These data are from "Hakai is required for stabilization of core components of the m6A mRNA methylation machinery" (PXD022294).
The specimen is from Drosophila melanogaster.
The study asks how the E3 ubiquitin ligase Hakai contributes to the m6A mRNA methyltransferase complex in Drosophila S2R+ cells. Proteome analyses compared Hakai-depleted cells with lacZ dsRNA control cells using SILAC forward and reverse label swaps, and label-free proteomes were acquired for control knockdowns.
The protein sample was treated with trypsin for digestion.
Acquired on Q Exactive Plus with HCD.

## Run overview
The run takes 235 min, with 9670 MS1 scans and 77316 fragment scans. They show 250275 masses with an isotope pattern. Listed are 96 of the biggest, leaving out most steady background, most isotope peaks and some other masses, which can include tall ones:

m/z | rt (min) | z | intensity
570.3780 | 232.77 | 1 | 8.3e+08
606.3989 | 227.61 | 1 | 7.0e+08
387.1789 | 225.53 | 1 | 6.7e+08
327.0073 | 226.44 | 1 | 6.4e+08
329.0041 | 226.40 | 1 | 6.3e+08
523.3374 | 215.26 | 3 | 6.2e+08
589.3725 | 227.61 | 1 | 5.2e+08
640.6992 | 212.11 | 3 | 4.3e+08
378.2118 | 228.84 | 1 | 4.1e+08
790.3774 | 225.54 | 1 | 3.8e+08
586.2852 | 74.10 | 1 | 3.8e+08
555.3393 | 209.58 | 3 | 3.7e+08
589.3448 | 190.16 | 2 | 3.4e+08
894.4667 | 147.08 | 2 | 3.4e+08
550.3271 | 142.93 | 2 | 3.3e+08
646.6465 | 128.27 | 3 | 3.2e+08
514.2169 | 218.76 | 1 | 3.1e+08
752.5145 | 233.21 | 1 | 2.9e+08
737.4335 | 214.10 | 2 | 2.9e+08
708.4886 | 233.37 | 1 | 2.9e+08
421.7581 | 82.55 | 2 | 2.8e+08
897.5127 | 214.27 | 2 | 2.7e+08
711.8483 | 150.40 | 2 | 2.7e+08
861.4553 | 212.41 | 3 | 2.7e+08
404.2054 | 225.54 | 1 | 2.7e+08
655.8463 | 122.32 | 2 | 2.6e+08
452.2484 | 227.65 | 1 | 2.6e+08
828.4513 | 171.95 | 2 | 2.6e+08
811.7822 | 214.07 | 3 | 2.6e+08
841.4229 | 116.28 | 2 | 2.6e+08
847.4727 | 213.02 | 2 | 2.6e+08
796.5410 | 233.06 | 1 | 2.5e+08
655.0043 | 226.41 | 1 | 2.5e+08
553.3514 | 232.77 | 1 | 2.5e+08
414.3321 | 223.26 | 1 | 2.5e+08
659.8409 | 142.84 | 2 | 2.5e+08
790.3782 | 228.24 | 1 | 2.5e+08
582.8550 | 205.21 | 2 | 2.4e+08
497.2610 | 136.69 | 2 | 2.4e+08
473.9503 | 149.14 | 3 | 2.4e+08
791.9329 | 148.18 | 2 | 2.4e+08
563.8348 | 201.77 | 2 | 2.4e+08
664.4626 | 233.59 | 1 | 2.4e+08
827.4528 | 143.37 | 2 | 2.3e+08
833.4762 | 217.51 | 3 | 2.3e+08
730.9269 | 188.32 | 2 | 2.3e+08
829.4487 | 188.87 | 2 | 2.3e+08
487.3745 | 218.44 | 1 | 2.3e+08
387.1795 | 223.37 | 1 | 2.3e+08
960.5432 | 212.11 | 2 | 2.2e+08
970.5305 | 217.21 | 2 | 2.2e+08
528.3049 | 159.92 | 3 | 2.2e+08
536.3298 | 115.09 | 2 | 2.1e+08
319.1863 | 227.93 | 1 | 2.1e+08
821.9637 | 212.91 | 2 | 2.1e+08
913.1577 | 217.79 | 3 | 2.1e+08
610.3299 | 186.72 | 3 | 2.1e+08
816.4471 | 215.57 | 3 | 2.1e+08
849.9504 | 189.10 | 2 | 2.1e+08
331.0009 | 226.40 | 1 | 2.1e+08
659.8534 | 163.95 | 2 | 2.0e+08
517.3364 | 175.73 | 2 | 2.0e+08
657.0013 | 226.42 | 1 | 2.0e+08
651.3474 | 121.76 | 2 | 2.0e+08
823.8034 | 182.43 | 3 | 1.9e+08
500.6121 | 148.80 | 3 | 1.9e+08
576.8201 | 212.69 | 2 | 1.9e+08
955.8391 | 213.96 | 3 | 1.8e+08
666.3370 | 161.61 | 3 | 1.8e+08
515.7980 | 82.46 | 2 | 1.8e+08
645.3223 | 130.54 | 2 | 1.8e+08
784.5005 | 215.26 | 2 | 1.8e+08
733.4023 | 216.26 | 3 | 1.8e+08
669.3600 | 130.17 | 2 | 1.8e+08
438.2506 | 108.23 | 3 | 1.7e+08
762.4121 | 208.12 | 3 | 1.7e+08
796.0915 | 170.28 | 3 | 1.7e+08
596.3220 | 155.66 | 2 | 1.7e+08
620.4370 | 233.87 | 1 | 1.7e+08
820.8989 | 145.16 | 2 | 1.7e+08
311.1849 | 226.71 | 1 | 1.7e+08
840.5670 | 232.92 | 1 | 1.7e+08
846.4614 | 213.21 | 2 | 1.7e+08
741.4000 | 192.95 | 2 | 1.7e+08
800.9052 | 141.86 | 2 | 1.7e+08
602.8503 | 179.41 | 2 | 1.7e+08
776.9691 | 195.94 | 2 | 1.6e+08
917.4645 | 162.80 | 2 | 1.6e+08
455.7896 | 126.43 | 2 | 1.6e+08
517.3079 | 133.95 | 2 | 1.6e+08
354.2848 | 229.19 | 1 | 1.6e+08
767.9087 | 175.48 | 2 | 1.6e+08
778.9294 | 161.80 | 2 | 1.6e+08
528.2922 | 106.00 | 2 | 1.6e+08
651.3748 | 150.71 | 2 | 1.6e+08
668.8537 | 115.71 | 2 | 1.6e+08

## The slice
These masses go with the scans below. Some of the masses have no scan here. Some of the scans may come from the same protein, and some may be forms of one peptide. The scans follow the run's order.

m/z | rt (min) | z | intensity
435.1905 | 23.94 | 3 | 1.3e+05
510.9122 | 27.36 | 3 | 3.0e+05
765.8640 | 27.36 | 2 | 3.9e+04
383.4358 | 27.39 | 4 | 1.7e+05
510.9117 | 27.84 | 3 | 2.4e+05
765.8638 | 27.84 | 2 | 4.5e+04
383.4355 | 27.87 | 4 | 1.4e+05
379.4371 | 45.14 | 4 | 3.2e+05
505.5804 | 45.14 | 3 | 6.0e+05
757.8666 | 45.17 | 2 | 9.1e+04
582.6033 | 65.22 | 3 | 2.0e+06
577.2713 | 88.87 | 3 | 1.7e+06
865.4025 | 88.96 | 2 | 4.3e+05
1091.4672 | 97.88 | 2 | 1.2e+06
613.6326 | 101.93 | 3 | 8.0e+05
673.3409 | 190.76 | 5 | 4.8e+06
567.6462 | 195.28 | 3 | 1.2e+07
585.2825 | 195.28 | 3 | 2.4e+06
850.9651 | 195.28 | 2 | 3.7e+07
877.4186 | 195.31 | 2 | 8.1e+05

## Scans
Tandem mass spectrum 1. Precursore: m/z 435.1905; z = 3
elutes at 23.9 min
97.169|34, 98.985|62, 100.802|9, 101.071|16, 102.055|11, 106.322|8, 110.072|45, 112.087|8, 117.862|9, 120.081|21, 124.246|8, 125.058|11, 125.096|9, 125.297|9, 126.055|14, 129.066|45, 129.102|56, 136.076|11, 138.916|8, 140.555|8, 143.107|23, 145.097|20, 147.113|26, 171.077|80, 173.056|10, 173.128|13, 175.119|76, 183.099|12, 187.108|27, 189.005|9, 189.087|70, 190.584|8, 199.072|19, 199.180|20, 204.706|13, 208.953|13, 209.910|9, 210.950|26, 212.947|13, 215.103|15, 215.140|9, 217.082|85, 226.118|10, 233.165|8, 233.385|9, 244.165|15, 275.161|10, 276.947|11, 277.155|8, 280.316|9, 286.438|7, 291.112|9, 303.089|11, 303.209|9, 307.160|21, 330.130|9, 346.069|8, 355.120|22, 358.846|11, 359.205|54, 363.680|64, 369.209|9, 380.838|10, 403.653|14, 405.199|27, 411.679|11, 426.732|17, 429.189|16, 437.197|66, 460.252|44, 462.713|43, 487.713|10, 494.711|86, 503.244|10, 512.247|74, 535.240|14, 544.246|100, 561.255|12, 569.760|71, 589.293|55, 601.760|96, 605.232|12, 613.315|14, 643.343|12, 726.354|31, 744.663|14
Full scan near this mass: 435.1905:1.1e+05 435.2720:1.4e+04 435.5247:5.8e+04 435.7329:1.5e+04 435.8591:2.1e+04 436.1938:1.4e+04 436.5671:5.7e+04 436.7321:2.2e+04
Candidate: TDVDM[Oxidation]HETPSR (99%)
Marked peaks: 175.119 = y1 | 359.205 = y3 | 460.252 = y4 | 589.293 = y5 | 726.354 = y6 | 363.680 = y6 2+ | 437.197 = y7 2+ | 494.711 = y8 2+ | 544.246 = y9 2+ | 601.760 = y10 2+ | 217.082 = b2 | 405.199 = y7-CH4SO 2+ | 462.713 = y8-CH4SO 2+ | 512.247 = y9-CH4SO 2+ | 535.240 = y9-H2O 2+ | 569.760 = y10-CH4SO 2+ | 199.072 = b2-H2O | 189.087 = a2 | 429.189 = precursor-H2O 3+ | 187.108 = int. DV-CO | 215.103 = int. DV | 330.130 = int. DVD | 102.055 = Imm-E | 110.072 = Imm-H | 112.087 = Imm-R-NH3

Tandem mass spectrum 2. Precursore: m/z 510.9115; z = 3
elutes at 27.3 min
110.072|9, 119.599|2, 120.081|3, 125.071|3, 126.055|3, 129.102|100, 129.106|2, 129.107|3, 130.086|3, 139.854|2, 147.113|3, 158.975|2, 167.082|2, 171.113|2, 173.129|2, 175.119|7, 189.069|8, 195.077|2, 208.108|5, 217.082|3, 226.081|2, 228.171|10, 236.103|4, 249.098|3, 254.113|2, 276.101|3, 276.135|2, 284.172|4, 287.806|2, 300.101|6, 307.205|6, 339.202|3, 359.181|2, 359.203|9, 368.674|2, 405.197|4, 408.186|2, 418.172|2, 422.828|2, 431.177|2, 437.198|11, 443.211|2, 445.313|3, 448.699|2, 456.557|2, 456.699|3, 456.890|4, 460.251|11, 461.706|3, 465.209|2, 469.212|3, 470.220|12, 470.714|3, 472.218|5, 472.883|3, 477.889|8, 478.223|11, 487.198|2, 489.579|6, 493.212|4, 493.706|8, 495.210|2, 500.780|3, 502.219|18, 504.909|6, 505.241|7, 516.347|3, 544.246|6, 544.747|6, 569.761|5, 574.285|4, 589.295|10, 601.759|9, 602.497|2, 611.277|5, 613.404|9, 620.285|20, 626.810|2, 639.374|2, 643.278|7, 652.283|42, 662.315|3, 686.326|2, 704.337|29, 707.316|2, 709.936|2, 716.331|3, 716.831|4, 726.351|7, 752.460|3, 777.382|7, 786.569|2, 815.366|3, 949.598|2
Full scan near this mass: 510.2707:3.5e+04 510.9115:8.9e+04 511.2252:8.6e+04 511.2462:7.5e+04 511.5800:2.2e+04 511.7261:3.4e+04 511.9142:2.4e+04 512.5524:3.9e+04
Relative to scan 1, this peptide measures about 227.16 Da heavier. Recurring here: scan 1's y1, y3, y4, y5, y6, y7 2+, y9 2+ and y10 2+.
Candidate: VKTDVDM[Oxidation]HETPSR (99%)
Marked peaks: 175.119 = y1 | 359.203 = y3 | 460.251 = y4 | 589.295 = y5 | 726.351 = y6 | 437.198 = y7 2+ | 544.246 = y9 2+ | 601.759 = y10 2+ | 652.283 = y11 2+ | 716.331 = y12 2+ | 477.889 = y12 3+ | 228.171 = b2 | 405.197 = y7-CH4SO 2+ | 569.761 = y10-CH4SO 2+ | 620.285 = y11-CH4SO 2+ | 643.278 = y11-H2O 2+ | 489.579 = precursor-CH4SO 3+ | 504.909 = precursor-H2O 3+ | 505.241 = precursor-NH3 3+ | 431.177 = int. TDVD | 465.209 = int. HETP | 110.072 = Imm-H | 478.223 = y12 3+ isotope | 544.747 = y9 2+ isotope | 716.831 = y12 2+ isotope

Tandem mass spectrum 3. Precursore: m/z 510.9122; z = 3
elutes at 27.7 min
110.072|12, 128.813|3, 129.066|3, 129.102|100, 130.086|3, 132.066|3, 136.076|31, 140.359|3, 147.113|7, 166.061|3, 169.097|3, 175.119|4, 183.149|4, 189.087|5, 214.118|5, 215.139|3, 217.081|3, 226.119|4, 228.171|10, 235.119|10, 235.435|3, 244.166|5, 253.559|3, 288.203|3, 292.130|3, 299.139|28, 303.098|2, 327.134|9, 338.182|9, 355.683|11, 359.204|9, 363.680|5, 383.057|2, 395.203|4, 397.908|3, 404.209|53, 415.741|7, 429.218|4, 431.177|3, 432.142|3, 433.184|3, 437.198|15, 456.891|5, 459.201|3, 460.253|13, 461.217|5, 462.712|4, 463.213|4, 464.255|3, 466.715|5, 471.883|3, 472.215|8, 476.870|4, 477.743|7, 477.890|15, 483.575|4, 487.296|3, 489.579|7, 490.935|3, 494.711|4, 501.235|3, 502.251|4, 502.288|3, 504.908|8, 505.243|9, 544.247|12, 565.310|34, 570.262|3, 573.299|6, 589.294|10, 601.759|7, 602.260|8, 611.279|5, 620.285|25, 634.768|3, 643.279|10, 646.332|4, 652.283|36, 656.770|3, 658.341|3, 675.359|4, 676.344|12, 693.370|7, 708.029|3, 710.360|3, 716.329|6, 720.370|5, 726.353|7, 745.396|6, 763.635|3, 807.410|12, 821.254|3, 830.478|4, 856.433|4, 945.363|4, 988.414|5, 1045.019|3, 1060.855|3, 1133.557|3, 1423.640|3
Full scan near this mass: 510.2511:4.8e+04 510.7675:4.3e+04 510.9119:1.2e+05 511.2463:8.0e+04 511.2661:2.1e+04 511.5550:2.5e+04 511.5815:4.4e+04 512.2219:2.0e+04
Same precursor as scan 2 and at about the same time. Shared peaks include that scan's y5, y6, y7 2+, y9 2+, y10 2+, y11 2+, y12 2+ and y12 3+.
Candidate: VKTDVDM[Oxidation]HETPSR (99%)
Marked peaks: 175.119 = y1 | 359.204 = y3 | 460.253 = y4 | 589.294 = y5 | 726.353 = y6 | 363.680 = y6 2+ | 437.198 = y7 2+ | 988.414 = y8 | 494.711 = y8 2+ | 544.247 = y9 2+ | 601.759 = y10 2+ | 652.283 = y11 2+ | 716.329 = y12 2+ | 477.890 = y12 3+ | 228.171 = b2 | 658.341 = b6 | 620.285 = y11-CH4SO 2+ | 643.279 = y11-H2O 2+ | 462.712 = b8-H2O 2+ | 463.213 = b8-NH3 2+ | 489.579 = precursor-CH4SO 3+ | 504.908 = precursor-H2O 3+ | 431.177 = int. TDVD | 110.072 = Imm-H | 505.243 = precursor-H2O 3+ isotope | 602.260 = y10 2+ isotope

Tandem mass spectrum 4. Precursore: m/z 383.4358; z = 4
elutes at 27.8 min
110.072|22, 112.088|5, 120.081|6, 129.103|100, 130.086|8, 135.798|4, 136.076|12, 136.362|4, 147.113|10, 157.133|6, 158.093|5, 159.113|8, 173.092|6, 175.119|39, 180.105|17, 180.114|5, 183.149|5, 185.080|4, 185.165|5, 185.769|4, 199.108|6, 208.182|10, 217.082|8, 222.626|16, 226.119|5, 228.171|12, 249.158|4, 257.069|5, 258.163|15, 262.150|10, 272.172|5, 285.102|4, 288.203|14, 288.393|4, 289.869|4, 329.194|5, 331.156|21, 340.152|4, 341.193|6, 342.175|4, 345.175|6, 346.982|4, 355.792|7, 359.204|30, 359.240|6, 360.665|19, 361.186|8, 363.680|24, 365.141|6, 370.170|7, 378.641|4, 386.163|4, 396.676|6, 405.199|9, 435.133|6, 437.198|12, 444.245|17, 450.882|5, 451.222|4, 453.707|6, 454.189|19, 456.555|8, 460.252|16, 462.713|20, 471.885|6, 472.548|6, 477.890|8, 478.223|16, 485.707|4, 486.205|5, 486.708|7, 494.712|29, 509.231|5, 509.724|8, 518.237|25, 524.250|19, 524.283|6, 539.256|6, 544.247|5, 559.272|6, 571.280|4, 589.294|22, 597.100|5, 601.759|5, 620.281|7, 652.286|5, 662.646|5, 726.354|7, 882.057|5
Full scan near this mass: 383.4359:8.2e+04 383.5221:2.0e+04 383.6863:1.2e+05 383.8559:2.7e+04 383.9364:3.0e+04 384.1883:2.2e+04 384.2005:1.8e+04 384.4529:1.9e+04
The same neutral mass as scan 3, in a different charge state and at about the same time. The peaks in common include that scan's y6, y6 2+, y7 2+, y8 2+, y9 2+, y10 2+, y11 2+ and y12 3+.
Candidate: VKTDVDM[Oxidation]HETPSR (99%)
Marked peaks: 175.119 = y1 | 262.150 = y2 | 359.204 = y3 | 180.105 = y3 2+ | 460.252 = y4 | 589.294 = y5 | 726.354 = y6 | 363.680 = y6 2+ | 437.198 = y7 2+ | 494.712 = y8 2+ | 544.247 = y9 2+ | 601.759 = y10 2+ | 652.286 = y11 2+ | 477.890 = y12 3+ | 228.171 = b2 | 444.245 = b4 | 222.626 = b4 2+ | 158.093 = y1-NH3 | 341.193 = y3-H2O | 342.175 = y3-NH3 | 571.280 = y5-H2O | 405.199 = y7-CH4SO 2+ | 485.707 = y8-H2O 2+ | 620.281 = y11-CH4SO 2+ | 462.713 = b8-H2O 2+ | 345.175 = int. KTD | 110.072 = Imm-H | 112.088 = Imm-R-NH3 | 486.205 = y8-H2O 2+ isotope

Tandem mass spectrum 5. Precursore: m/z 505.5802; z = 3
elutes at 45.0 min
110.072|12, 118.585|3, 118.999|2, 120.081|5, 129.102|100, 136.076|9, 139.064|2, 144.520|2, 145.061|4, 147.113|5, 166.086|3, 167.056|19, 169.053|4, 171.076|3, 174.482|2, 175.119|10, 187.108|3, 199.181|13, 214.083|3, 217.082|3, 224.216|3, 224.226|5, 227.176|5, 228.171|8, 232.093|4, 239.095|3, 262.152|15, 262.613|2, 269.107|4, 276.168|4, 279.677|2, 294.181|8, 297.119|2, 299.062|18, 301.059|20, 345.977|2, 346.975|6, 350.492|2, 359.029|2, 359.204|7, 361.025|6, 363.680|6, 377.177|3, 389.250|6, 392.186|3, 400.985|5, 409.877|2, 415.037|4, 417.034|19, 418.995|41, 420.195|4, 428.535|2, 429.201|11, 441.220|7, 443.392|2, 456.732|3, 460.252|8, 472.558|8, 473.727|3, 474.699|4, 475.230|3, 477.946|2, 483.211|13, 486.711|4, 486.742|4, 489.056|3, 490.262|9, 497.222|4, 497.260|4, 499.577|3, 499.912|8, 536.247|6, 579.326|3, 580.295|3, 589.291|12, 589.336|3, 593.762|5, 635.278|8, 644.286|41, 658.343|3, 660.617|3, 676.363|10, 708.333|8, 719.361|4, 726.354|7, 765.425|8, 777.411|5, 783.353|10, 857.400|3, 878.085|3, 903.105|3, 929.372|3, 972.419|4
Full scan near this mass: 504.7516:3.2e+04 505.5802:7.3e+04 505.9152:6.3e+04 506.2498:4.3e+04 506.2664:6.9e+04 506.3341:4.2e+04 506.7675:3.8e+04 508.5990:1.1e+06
Relative to scan 2, the neutral mass is about 15.99 Da lighter. The peaks in common include that scan's b2, y1, y3, y4, y5 and y6. Moved by the same mass, divided by the ion's charge: that scan's y7 2+ to 429.201, y9 2+ to 536.247, y10 2+ to 593.762, y11 2+ to 644.286, y12 2+ to 708.333.
Candidate: VKTDVDMHETPSR (99%)
Marked peaks: 175.119 = y1 | 262.152 = y2 | 359.204 = y3 | 460.252 = y4 | 589.291 = y5 | 726.354 = y6 | 363.680 = y6 2+ | 857.400 = y7 | 429.201 = y7 2+ | 972.419 = y8 | 486.711 = y8 2+ | 536.247 = y9 2+ | 593.762 = y10 2+ | 644.286 = y11 2+ | 708.333 = y12 2+ | 472.558 = y12 3+ | 228.171 = b2 | 658.343 = b6 | 420.195 = y7-H2O 2+ | 635.278 = y11-H2O 2+ | 499.577 = precursor-H2O 3+ | 110.072 = Imm-H

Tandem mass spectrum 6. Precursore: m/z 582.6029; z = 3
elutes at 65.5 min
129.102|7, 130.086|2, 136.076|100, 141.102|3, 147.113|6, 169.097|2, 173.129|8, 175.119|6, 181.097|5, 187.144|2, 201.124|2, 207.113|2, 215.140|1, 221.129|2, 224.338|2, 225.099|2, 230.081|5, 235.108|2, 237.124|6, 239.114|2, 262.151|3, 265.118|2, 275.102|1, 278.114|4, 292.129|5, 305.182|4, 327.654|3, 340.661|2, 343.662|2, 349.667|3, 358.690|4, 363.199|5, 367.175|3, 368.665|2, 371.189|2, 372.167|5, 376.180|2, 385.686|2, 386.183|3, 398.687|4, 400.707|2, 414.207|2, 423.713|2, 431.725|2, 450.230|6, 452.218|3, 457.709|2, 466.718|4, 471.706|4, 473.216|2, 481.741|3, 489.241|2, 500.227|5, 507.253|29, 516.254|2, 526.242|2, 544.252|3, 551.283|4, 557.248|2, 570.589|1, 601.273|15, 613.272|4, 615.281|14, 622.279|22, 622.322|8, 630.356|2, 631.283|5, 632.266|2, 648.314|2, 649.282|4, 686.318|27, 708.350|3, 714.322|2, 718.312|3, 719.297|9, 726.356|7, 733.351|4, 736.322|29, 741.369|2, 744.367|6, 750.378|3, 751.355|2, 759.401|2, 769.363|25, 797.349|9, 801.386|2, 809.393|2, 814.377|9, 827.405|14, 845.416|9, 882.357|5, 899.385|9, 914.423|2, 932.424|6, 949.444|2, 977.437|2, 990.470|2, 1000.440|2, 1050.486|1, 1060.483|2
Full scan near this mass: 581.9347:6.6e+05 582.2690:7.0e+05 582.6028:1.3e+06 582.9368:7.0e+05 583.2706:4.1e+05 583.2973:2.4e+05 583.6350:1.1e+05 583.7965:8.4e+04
Candidate: AYHQTPAYQAYM[Oxidation]SAK (99%)
Marked peaks: 147.113 = y1 | 305.182 = y3 | 452.218 = y4 | 615.281 = y5 | 686.318 = y6 | 343.662 = y6 2+ | 814.377 = y7 | 977.437 = y8 | 235.108 = b2 | 372.167 = b3 | 500.227 = b4 | 601.273 = b5 | 349.667 = b6 2+ | 769.363 = b7 | 932.424 = b8 | 466.718 = b8 2+ | 1060.483 = b9 | 129.102 = y1-H2O | 130.086 = y1-NH3 | 201.124 = y2-NH3 | 551.283 = y5-CH4SO | 622.322 = y6-CH4SO | 750.378 = y7-CH4SO | 797.349 = y7-NH3 | 398.687 = y7-H2O 2+ | 340.661 = b6-H2O 2+ | 751.355 = b7-H2O | 376.180 = b7-H2O 2+ | 914.423 = b8-H2O | 457.709 = b8-H2O 2+ | 207.113 = a2 | 741.369 = a7 | 141.102 = int. PA-CO | 169.097 = int. PA | 292.129 = int. YQ | 367.175 = int. HQT | 136.076 = Imm-Y

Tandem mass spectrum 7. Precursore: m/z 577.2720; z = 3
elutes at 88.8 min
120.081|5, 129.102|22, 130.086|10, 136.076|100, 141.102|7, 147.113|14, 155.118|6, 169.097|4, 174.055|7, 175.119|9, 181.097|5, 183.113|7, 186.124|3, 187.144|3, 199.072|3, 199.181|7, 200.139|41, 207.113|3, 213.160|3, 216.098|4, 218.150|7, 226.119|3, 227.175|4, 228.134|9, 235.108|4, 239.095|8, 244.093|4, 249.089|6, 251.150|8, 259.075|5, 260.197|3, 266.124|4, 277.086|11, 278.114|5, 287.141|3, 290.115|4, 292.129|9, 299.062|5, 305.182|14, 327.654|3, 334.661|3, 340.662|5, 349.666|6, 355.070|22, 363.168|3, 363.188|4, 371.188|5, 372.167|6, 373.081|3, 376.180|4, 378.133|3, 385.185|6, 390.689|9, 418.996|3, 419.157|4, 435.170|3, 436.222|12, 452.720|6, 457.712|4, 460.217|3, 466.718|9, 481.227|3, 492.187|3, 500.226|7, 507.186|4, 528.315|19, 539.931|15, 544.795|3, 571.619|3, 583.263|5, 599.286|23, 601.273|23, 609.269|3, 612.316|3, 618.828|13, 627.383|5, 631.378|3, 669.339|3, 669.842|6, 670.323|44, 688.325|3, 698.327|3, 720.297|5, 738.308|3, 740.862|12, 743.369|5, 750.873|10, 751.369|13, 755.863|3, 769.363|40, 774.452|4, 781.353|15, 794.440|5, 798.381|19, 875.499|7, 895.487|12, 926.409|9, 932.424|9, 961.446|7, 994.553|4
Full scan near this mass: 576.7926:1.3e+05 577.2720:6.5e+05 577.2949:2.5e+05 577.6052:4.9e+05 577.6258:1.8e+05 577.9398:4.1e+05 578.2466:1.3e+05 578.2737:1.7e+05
Relative to scan 6, this peptide measures about 15.99 Da lighter. Shared peaks include scan 6's b4, b5, b6 2+, b7, b8, b8 2+, y1 and y3. Moved by the same mass: that scan's y4 to 436.222, y5 to 599.286, y6 to 670.323, y7 to 798.381, y8 to 961.446.
Candidate: AYHQTPAYQAYMSAK (99%)
Marked peaks: 147.113 = y1 | 218.150 = y2 | 305.182 = y3 | 436.222 = y4 | 599.286 = y5 | 670.323 = y6 | 798.381 = y7 | 961.446 = y8 | 481.227 = y8 2+ | 235.108 = b2 | 372.167 = b3 | 500.226 = b4 | 601.273 = b5 | 698.327 = b6 | 349.666 = b6 2+ | 769.363 = b7 | 385.185 = b7 2+ | 932.424 = b8 | 466.718 = b8 2+ | 129.102 = y1-H2O | 130.086 = y1-NH3 | 200.139 = y2-H2O | 781.353 = y7-NH3 | 390.689 = y7-H2O 2+ | 583.263 = b5-H2O | 340.662 = b6-H2O 2+ | 376.180 = b7-H2O 2+ | 457.712 = b8-H2O 2+ | 207.113 = a2 | 141.102 = int. PA-CO | 169.097 = int. PA | 266.124 = int. HQ | 290.115 = int. MSA | 292.129 = int. YQ | 363.168 = int. AYQ | 460.217 = int. PAYQ | 136.076 = Imm-Y

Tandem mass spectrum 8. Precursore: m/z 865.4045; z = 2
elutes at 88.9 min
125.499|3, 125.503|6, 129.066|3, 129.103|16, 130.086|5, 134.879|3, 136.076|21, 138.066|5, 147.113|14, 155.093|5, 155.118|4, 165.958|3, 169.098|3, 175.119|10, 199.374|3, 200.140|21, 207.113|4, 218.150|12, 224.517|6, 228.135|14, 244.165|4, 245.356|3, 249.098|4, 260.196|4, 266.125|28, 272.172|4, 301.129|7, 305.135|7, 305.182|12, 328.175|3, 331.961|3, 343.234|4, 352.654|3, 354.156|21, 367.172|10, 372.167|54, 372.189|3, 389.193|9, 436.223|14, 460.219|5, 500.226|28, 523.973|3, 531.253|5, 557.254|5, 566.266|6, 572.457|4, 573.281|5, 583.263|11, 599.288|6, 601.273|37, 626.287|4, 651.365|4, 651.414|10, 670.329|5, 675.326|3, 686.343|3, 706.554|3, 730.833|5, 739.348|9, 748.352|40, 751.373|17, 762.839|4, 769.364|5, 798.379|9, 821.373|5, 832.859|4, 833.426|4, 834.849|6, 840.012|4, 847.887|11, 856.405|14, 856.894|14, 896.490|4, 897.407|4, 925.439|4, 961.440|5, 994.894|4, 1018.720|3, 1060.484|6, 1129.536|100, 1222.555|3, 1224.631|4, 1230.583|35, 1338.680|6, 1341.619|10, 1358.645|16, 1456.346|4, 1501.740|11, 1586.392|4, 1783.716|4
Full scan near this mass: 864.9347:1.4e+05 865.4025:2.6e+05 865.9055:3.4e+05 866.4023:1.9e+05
The same neutral mass as scan 7, in a different charge state and at about the same time. Shared peaks include scan 7's y1, y2, y3, y4, y5, y6, y7 and y8.
Candidate: AYHQTPAYQAYMSAK (99%)
Marked peaks: 147.113 = y1 | 218.150 = y2 | 305.182 = y3 | 436.223 = y4 | 599.288 = y5 | 670.329 = y6 | 798.379 = y7 | 961.440 = y8 | 1129.536 = y10 | 1230.583 = y11 | 1358.645 = y12 | 748.352 = y13 2+ | 372.167 = b3 | 500.226 = b4 | 601.273 = b5 | 769.364 = b7 | 1060.484 = b9 | 566.266 = b10 2+ | 129.103 = y1-H2O | 130.086 = y1-NH3 | 200.140 = y2-H2O | 1341.619 = y12-NH3 | 739.348 = y13-H2O 2+ | 821.373 = y14-NH3 2+ | 354.156 = b3-H2O | 583.263 = b5-H2O | 557.254 = b10-H2O 2+ | 207.113 = a2 | 573.281 = a5 | 856.405 = precursor-H2O 2+ | 856.894 = precursor-NH3 2+ | 169.098 = int. PA | 266.125 = int. HQ | 301.129 = int. YH | 367.172 = int. HQT | 460.219 = int. PAYQ | 531.253 = int. PAYQA | 136.076 = Imm-Y

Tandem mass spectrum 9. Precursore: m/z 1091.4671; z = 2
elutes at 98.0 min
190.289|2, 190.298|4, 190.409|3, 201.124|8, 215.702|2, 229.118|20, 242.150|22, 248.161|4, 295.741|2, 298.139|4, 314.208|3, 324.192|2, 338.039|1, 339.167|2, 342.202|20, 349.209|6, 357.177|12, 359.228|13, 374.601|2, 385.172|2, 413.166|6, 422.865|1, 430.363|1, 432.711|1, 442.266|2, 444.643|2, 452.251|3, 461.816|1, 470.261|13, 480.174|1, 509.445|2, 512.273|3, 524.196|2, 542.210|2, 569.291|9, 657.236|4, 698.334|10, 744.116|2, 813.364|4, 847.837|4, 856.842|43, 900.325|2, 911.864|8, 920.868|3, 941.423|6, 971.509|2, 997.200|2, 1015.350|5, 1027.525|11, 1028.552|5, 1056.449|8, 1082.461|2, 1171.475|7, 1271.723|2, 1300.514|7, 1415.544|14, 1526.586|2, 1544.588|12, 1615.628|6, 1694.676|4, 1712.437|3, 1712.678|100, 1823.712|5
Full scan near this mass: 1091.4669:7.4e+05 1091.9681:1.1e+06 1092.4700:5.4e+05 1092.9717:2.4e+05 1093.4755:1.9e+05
Candidate: IDIQPAEDEDDQDEGYTTK (99%)
Marked peaks: 248.161 = y2 | 349.209 = y3 | 512.273 = y4 | 569.291 = y5 | 698.334 = y6 | 813.364 = y7 | 941.423 = y8 | 1056.449 = y9 | 1171.475 = y10 | 1300.514 = y11 | 1415.544 = y12 | 1544.588 = y13 | 1615.628 = y14 | 1712.678 = y15 | 856.842 = y15 2+ | 920.868 = y16 2+ | 229.118 = b2 | 342.202 = b3 | 470.261 = b4 | 1526.586 = y13-H2O | 1694.676 = y15-H2O | 847.837 = y15-H2O 2+ | 1823.712 = y16-NH3 | 911.864 = y16-H2O 2+ | 324.192 = b3-H2O | 452.251 = b4-H2O | 201.124 = a2 | 314.208 = a3 | 442.266 = a4 | 1082.461 = precursor-H2O 2+ | 242.150 = int. IQ | 298.139 = int. PAE | 357.177 = int. DIQ | 413.166 = int. PAED | 542.210 = int. PAEDE | 657.236 = int. PAEDED

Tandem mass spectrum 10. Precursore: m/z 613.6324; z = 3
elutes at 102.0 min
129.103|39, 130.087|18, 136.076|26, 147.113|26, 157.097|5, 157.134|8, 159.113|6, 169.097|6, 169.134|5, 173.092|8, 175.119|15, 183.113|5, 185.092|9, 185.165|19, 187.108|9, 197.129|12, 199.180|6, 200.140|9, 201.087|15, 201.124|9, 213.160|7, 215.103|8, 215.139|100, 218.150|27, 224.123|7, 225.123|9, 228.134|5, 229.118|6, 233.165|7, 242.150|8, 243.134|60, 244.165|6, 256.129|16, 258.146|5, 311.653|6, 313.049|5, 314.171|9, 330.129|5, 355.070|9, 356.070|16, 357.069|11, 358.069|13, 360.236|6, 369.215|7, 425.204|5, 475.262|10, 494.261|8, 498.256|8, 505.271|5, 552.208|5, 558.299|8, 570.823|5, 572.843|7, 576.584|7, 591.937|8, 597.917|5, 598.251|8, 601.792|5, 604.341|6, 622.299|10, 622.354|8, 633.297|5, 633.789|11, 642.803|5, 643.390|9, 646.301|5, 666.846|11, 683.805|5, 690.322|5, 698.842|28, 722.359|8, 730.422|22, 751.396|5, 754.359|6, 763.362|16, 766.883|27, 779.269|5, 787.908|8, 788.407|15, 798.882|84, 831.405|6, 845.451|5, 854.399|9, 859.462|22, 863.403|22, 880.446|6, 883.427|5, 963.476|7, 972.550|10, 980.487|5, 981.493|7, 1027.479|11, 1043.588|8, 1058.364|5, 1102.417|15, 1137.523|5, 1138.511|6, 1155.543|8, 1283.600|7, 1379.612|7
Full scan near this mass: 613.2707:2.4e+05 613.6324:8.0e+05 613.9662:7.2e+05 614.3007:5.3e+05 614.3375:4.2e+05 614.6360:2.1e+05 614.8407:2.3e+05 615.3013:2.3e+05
Candidate: LEAELQQM[Oxidation]EEKFEAK (99%)
Marked peaks: 147.113 = y1 | 218.150 = y2 | 494.261 = y4 | 622.354 = y5 | 751.396 = y6 | 880.446 = y7 | 1027.479 = y8 | 1155.543 = y9 | 1283.600 = y10 | 698.842 = y11 2+ | 763.362 = y12 2+ | 798.882 = y13 2+ | 863.403 = y14 2+ | 243.134 = b2 | 314.171 = b3 | 129.103 = y1-H2O | 130.087 = y1-NH3 | 200.140 = y2-H2O | 201.124 = y2-NH3 | 604.341 = y5-H2O | 963.476 = y8-CH4SO | 1137.523 = y9-H2O | 1138.511 = y9-NH3 | 633.297 = y10-H2O 2+ | 633.789 = y10-NH3 2+ | 666.846 = y11-CH4SO 2+ | 754.359 = y12-H2O 2+ | 766.883 = y13-CH4SO 2+ | 831.405 = y14-CH4SO 2+ | 854.399 = y14-H2O 2+ | 225.123 = b2-H2O | 425.204 = b4-H2O | 215.139 = a2 | 173.092 = int. EA-CO | 201.087 = int. EA | 242.150 = int. LQ | 258.146 = int. EK | 330.129 = int. EAE
Apparently also in the isolation window: C[Nethylmaleimide]EIHDTYDLM[Oxidation]DGRK, charge 3, m/z 612.93; its peaks: 360.236 = y3 | 475.262 = y4 | 622.299 = y5 | 1102.417 = b8

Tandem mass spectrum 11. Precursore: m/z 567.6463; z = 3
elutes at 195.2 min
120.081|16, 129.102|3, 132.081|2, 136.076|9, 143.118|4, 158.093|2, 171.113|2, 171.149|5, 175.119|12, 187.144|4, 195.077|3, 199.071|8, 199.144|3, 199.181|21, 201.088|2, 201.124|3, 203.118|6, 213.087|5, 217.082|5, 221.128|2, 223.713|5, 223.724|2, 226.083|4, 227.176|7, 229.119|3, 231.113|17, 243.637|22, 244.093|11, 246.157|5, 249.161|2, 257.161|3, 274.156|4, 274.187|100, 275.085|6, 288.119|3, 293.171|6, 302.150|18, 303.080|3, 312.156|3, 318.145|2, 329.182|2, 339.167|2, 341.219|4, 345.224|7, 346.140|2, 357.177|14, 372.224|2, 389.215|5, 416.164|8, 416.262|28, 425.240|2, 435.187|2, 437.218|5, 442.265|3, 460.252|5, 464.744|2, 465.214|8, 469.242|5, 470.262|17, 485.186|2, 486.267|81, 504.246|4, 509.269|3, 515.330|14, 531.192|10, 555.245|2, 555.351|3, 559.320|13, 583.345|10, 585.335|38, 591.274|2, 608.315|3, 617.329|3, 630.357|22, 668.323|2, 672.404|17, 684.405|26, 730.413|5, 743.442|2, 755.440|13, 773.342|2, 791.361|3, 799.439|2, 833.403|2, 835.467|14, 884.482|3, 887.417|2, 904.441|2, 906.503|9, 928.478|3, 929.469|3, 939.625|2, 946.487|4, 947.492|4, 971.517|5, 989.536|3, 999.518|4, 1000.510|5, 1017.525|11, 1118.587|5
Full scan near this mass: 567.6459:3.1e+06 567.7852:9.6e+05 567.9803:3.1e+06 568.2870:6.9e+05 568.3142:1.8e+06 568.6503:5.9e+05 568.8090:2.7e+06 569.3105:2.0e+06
Candidate: LINEIFSEAVVPDVR (99%)
Marked peaks: 175.119 = y1 | 274.187 = y2 | 389.215 = y3 | 486.267 = y4 | 243.637 = y4 2+ | 585.335 = y5 | 293.171 = y5 2+ | 684.405 = y6 | 755.440 = y7 | 884.482 = y8 | 971.517 = y9 | 1118.587 = y10 | 227.176 = b2 | 341.219 = b3 | 470.262 = b4 | 583.345 = b5 | 730.413 = b6 | 946.487 = b8 | 1017.525 = b9 | 158.093 = y1-NH3 | 257.161 = y2-NH3 | 469.242 = y4-NH3 | 799.439 = b7-H2O | 928.478 = b8-H2O | 929.469 = b8-NH3 | 999.518 = b9-H2O | 199.181 = a2 | 442.265 = a4 | 555.351 = a5 | 989.536 = a9 | 143.118 = int. AV-CO | 171.113 = int. AV | 171.149 = int. VV-CO | 199.071 = int. SE-H2O | 199.144 = int. VV | 201.088 = int. EA | 213.087 = int. PD | 217.082 = int. SE | 226.083 = int. NE-H2O | 244.093 = int. NE | 288.119 = int. SEA | 312.156 = int. VPD | 339.167 = int. INE-H2O | 357.177 = int. INE | 435.187 = int. FSEA | 504.246 = int. NEIF | 120.081 = Imm-F | 947.492 = b8 isotope

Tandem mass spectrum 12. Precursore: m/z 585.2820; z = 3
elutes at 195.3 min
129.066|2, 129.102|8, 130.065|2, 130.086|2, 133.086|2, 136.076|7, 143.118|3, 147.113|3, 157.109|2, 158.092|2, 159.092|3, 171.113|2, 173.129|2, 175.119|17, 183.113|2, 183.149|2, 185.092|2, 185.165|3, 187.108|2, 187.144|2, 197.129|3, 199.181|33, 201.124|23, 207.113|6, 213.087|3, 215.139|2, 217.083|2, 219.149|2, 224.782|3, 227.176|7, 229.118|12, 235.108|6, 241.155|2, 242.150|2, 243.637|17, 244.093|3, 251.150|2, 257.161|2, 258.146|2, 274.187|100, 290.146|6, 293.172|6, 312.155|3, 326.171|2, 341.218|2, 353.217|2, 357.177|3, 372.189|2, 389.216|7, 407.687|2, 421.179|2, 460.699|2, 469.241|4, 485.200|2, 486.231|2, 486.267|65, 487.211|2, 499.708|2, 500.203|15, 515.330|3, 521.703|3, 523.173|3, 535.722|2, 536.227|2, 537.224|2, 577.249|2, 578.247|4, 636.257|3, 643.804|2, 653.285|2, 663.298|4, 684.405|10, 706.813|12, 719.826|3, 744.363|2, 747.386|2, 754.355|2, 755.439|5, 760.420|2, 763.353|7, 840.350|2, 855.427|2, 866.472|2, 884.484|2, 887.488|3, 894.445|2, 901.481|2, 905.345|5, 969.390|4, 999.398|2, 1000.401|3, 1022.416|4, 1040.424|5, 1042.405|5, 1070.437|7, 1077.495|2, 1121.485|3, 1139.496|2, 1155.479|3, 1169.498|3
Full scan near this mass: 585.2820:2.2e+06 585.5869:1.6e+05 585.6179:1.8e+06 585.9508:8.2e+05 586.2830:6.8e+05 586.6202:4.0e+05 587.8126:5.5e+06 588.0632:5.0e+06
Against scan 11, the neutral mass is about 52.91 Da heavier. Recurring here: that scan's y2, y3, y4, y4 2+, y5 2+, y6, y7 and y8. Moved by the same mass: that scan's b4 to 523.173, b5 to 636.257, b8 to 999.398, b9 to 1070.437.
Candidate: LINEIFSEAVVPDVR and an iron(III) ion in place of three protons (+52.911 Da), position not fixed by the fragments (90%)
Marked peaks: 175.119 = y1 | 274.187 = y2 | 389.216 = y3 | 486.267 = y4 | 243.637 = y4 2+ | 293.172 = y5 2+ | 684.405 = y6 | 755.439 = y7 | 884.484 = y8 | 227.176 = b2 | 341.218 = b3 | 523.173 = b4 | 636.257 = b5 | 999.398 = b8 | 1070.437 = b9 | 1169.498 = b10 | 157.109 = y1-H2O | 158.092 = y1-NH3 | 257.161 = y2-NH3 | 372.189 = y3-NH3 | 469.241 = y4-NH3 | 866.472 = y8-H2O | 199.181 = a2 | 143.118 = int. AV-CO | 171.113 = int. AV | 185.092 = int. PD-CO | 197.129 = int. VP | 207.113 = int. FS-CO | 213.087 = int. PD | 217.083 = int. SE | 235.108 = int. FS | 312.155 = int. VPD

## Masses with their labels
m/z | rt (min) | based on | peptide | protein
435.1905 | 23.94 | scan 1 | TDVDM[Oxidation]HETPSR | Bap111
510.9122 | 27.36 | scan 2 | VKTDVDM[Oxidation]HETPSR | Bap111
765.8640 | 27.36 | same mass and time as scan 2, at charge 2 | VKTDVDM[Oxidation]HETPSR | Bap111
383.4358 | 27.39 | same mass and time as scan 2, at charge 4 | VKTDVDM[Oxidation]HETPSR | Bap111
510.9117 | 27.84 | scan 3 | VKTDVDM[Oxidation]HETPSR | Bap111
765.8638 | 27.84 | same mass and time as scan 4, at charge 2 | VKTDVDM[Oxidation]HETPSR | Bap111
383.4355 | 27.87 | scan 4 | VKTDVDM[Oxidation]HETPSR | Bap111
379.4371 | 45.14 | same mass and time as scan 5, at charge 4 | VKTDVDMHETPSR | Bap111
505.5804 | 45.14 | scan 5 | VKTDVDMHETPSR | Bap111
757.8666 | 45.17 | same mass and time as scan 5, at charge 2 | VKTDVDMHETPSR | Bap111
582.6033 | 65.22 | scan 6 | AYHQTPAYQAYM[Oxidation]SAK | Bap111
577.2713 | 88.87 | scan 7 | AYHQTPAYQAYMSAK | Bap111
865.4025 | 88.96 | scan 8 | AYHQTPAYQAYMSAK | Bap111
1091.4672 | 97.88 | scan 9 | IDIQPAEDEDDQDEGYTTK | Bap111
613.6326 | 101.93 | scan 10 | LEAELQQM[Oxidation]EEKFEAK | Bap111
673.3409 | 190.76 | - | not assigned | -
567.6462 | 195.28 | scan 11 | LINEIFSEAVVPDVR | Bap111
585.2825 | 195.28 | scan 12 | LINEIFSEAVVPDVR, carrying an iron(III) ion in place of three protons (+52.911 Da) at an undetermined site | Bap111
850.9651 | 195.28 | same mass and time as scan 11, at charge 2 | LINEIFSEAVVPDVR | Bap111
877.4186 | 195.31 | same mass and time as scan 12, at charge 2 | LINEIFSEAVVPDVR + an iron(III) ion in place of three protons (+52.911 Da) (site open) | Bap111

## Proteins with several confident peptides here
- Scans 1, 2, 3, 4, 5, 6, 7, 8, 9, 10, 11 and 12: 6 peptides of Brahma-associated protein 111kD (Bap111, Q9BIW6). These scans cover residues 155-169, 172-184, 196-214, 227-241 and 266-280 of its 749 residues.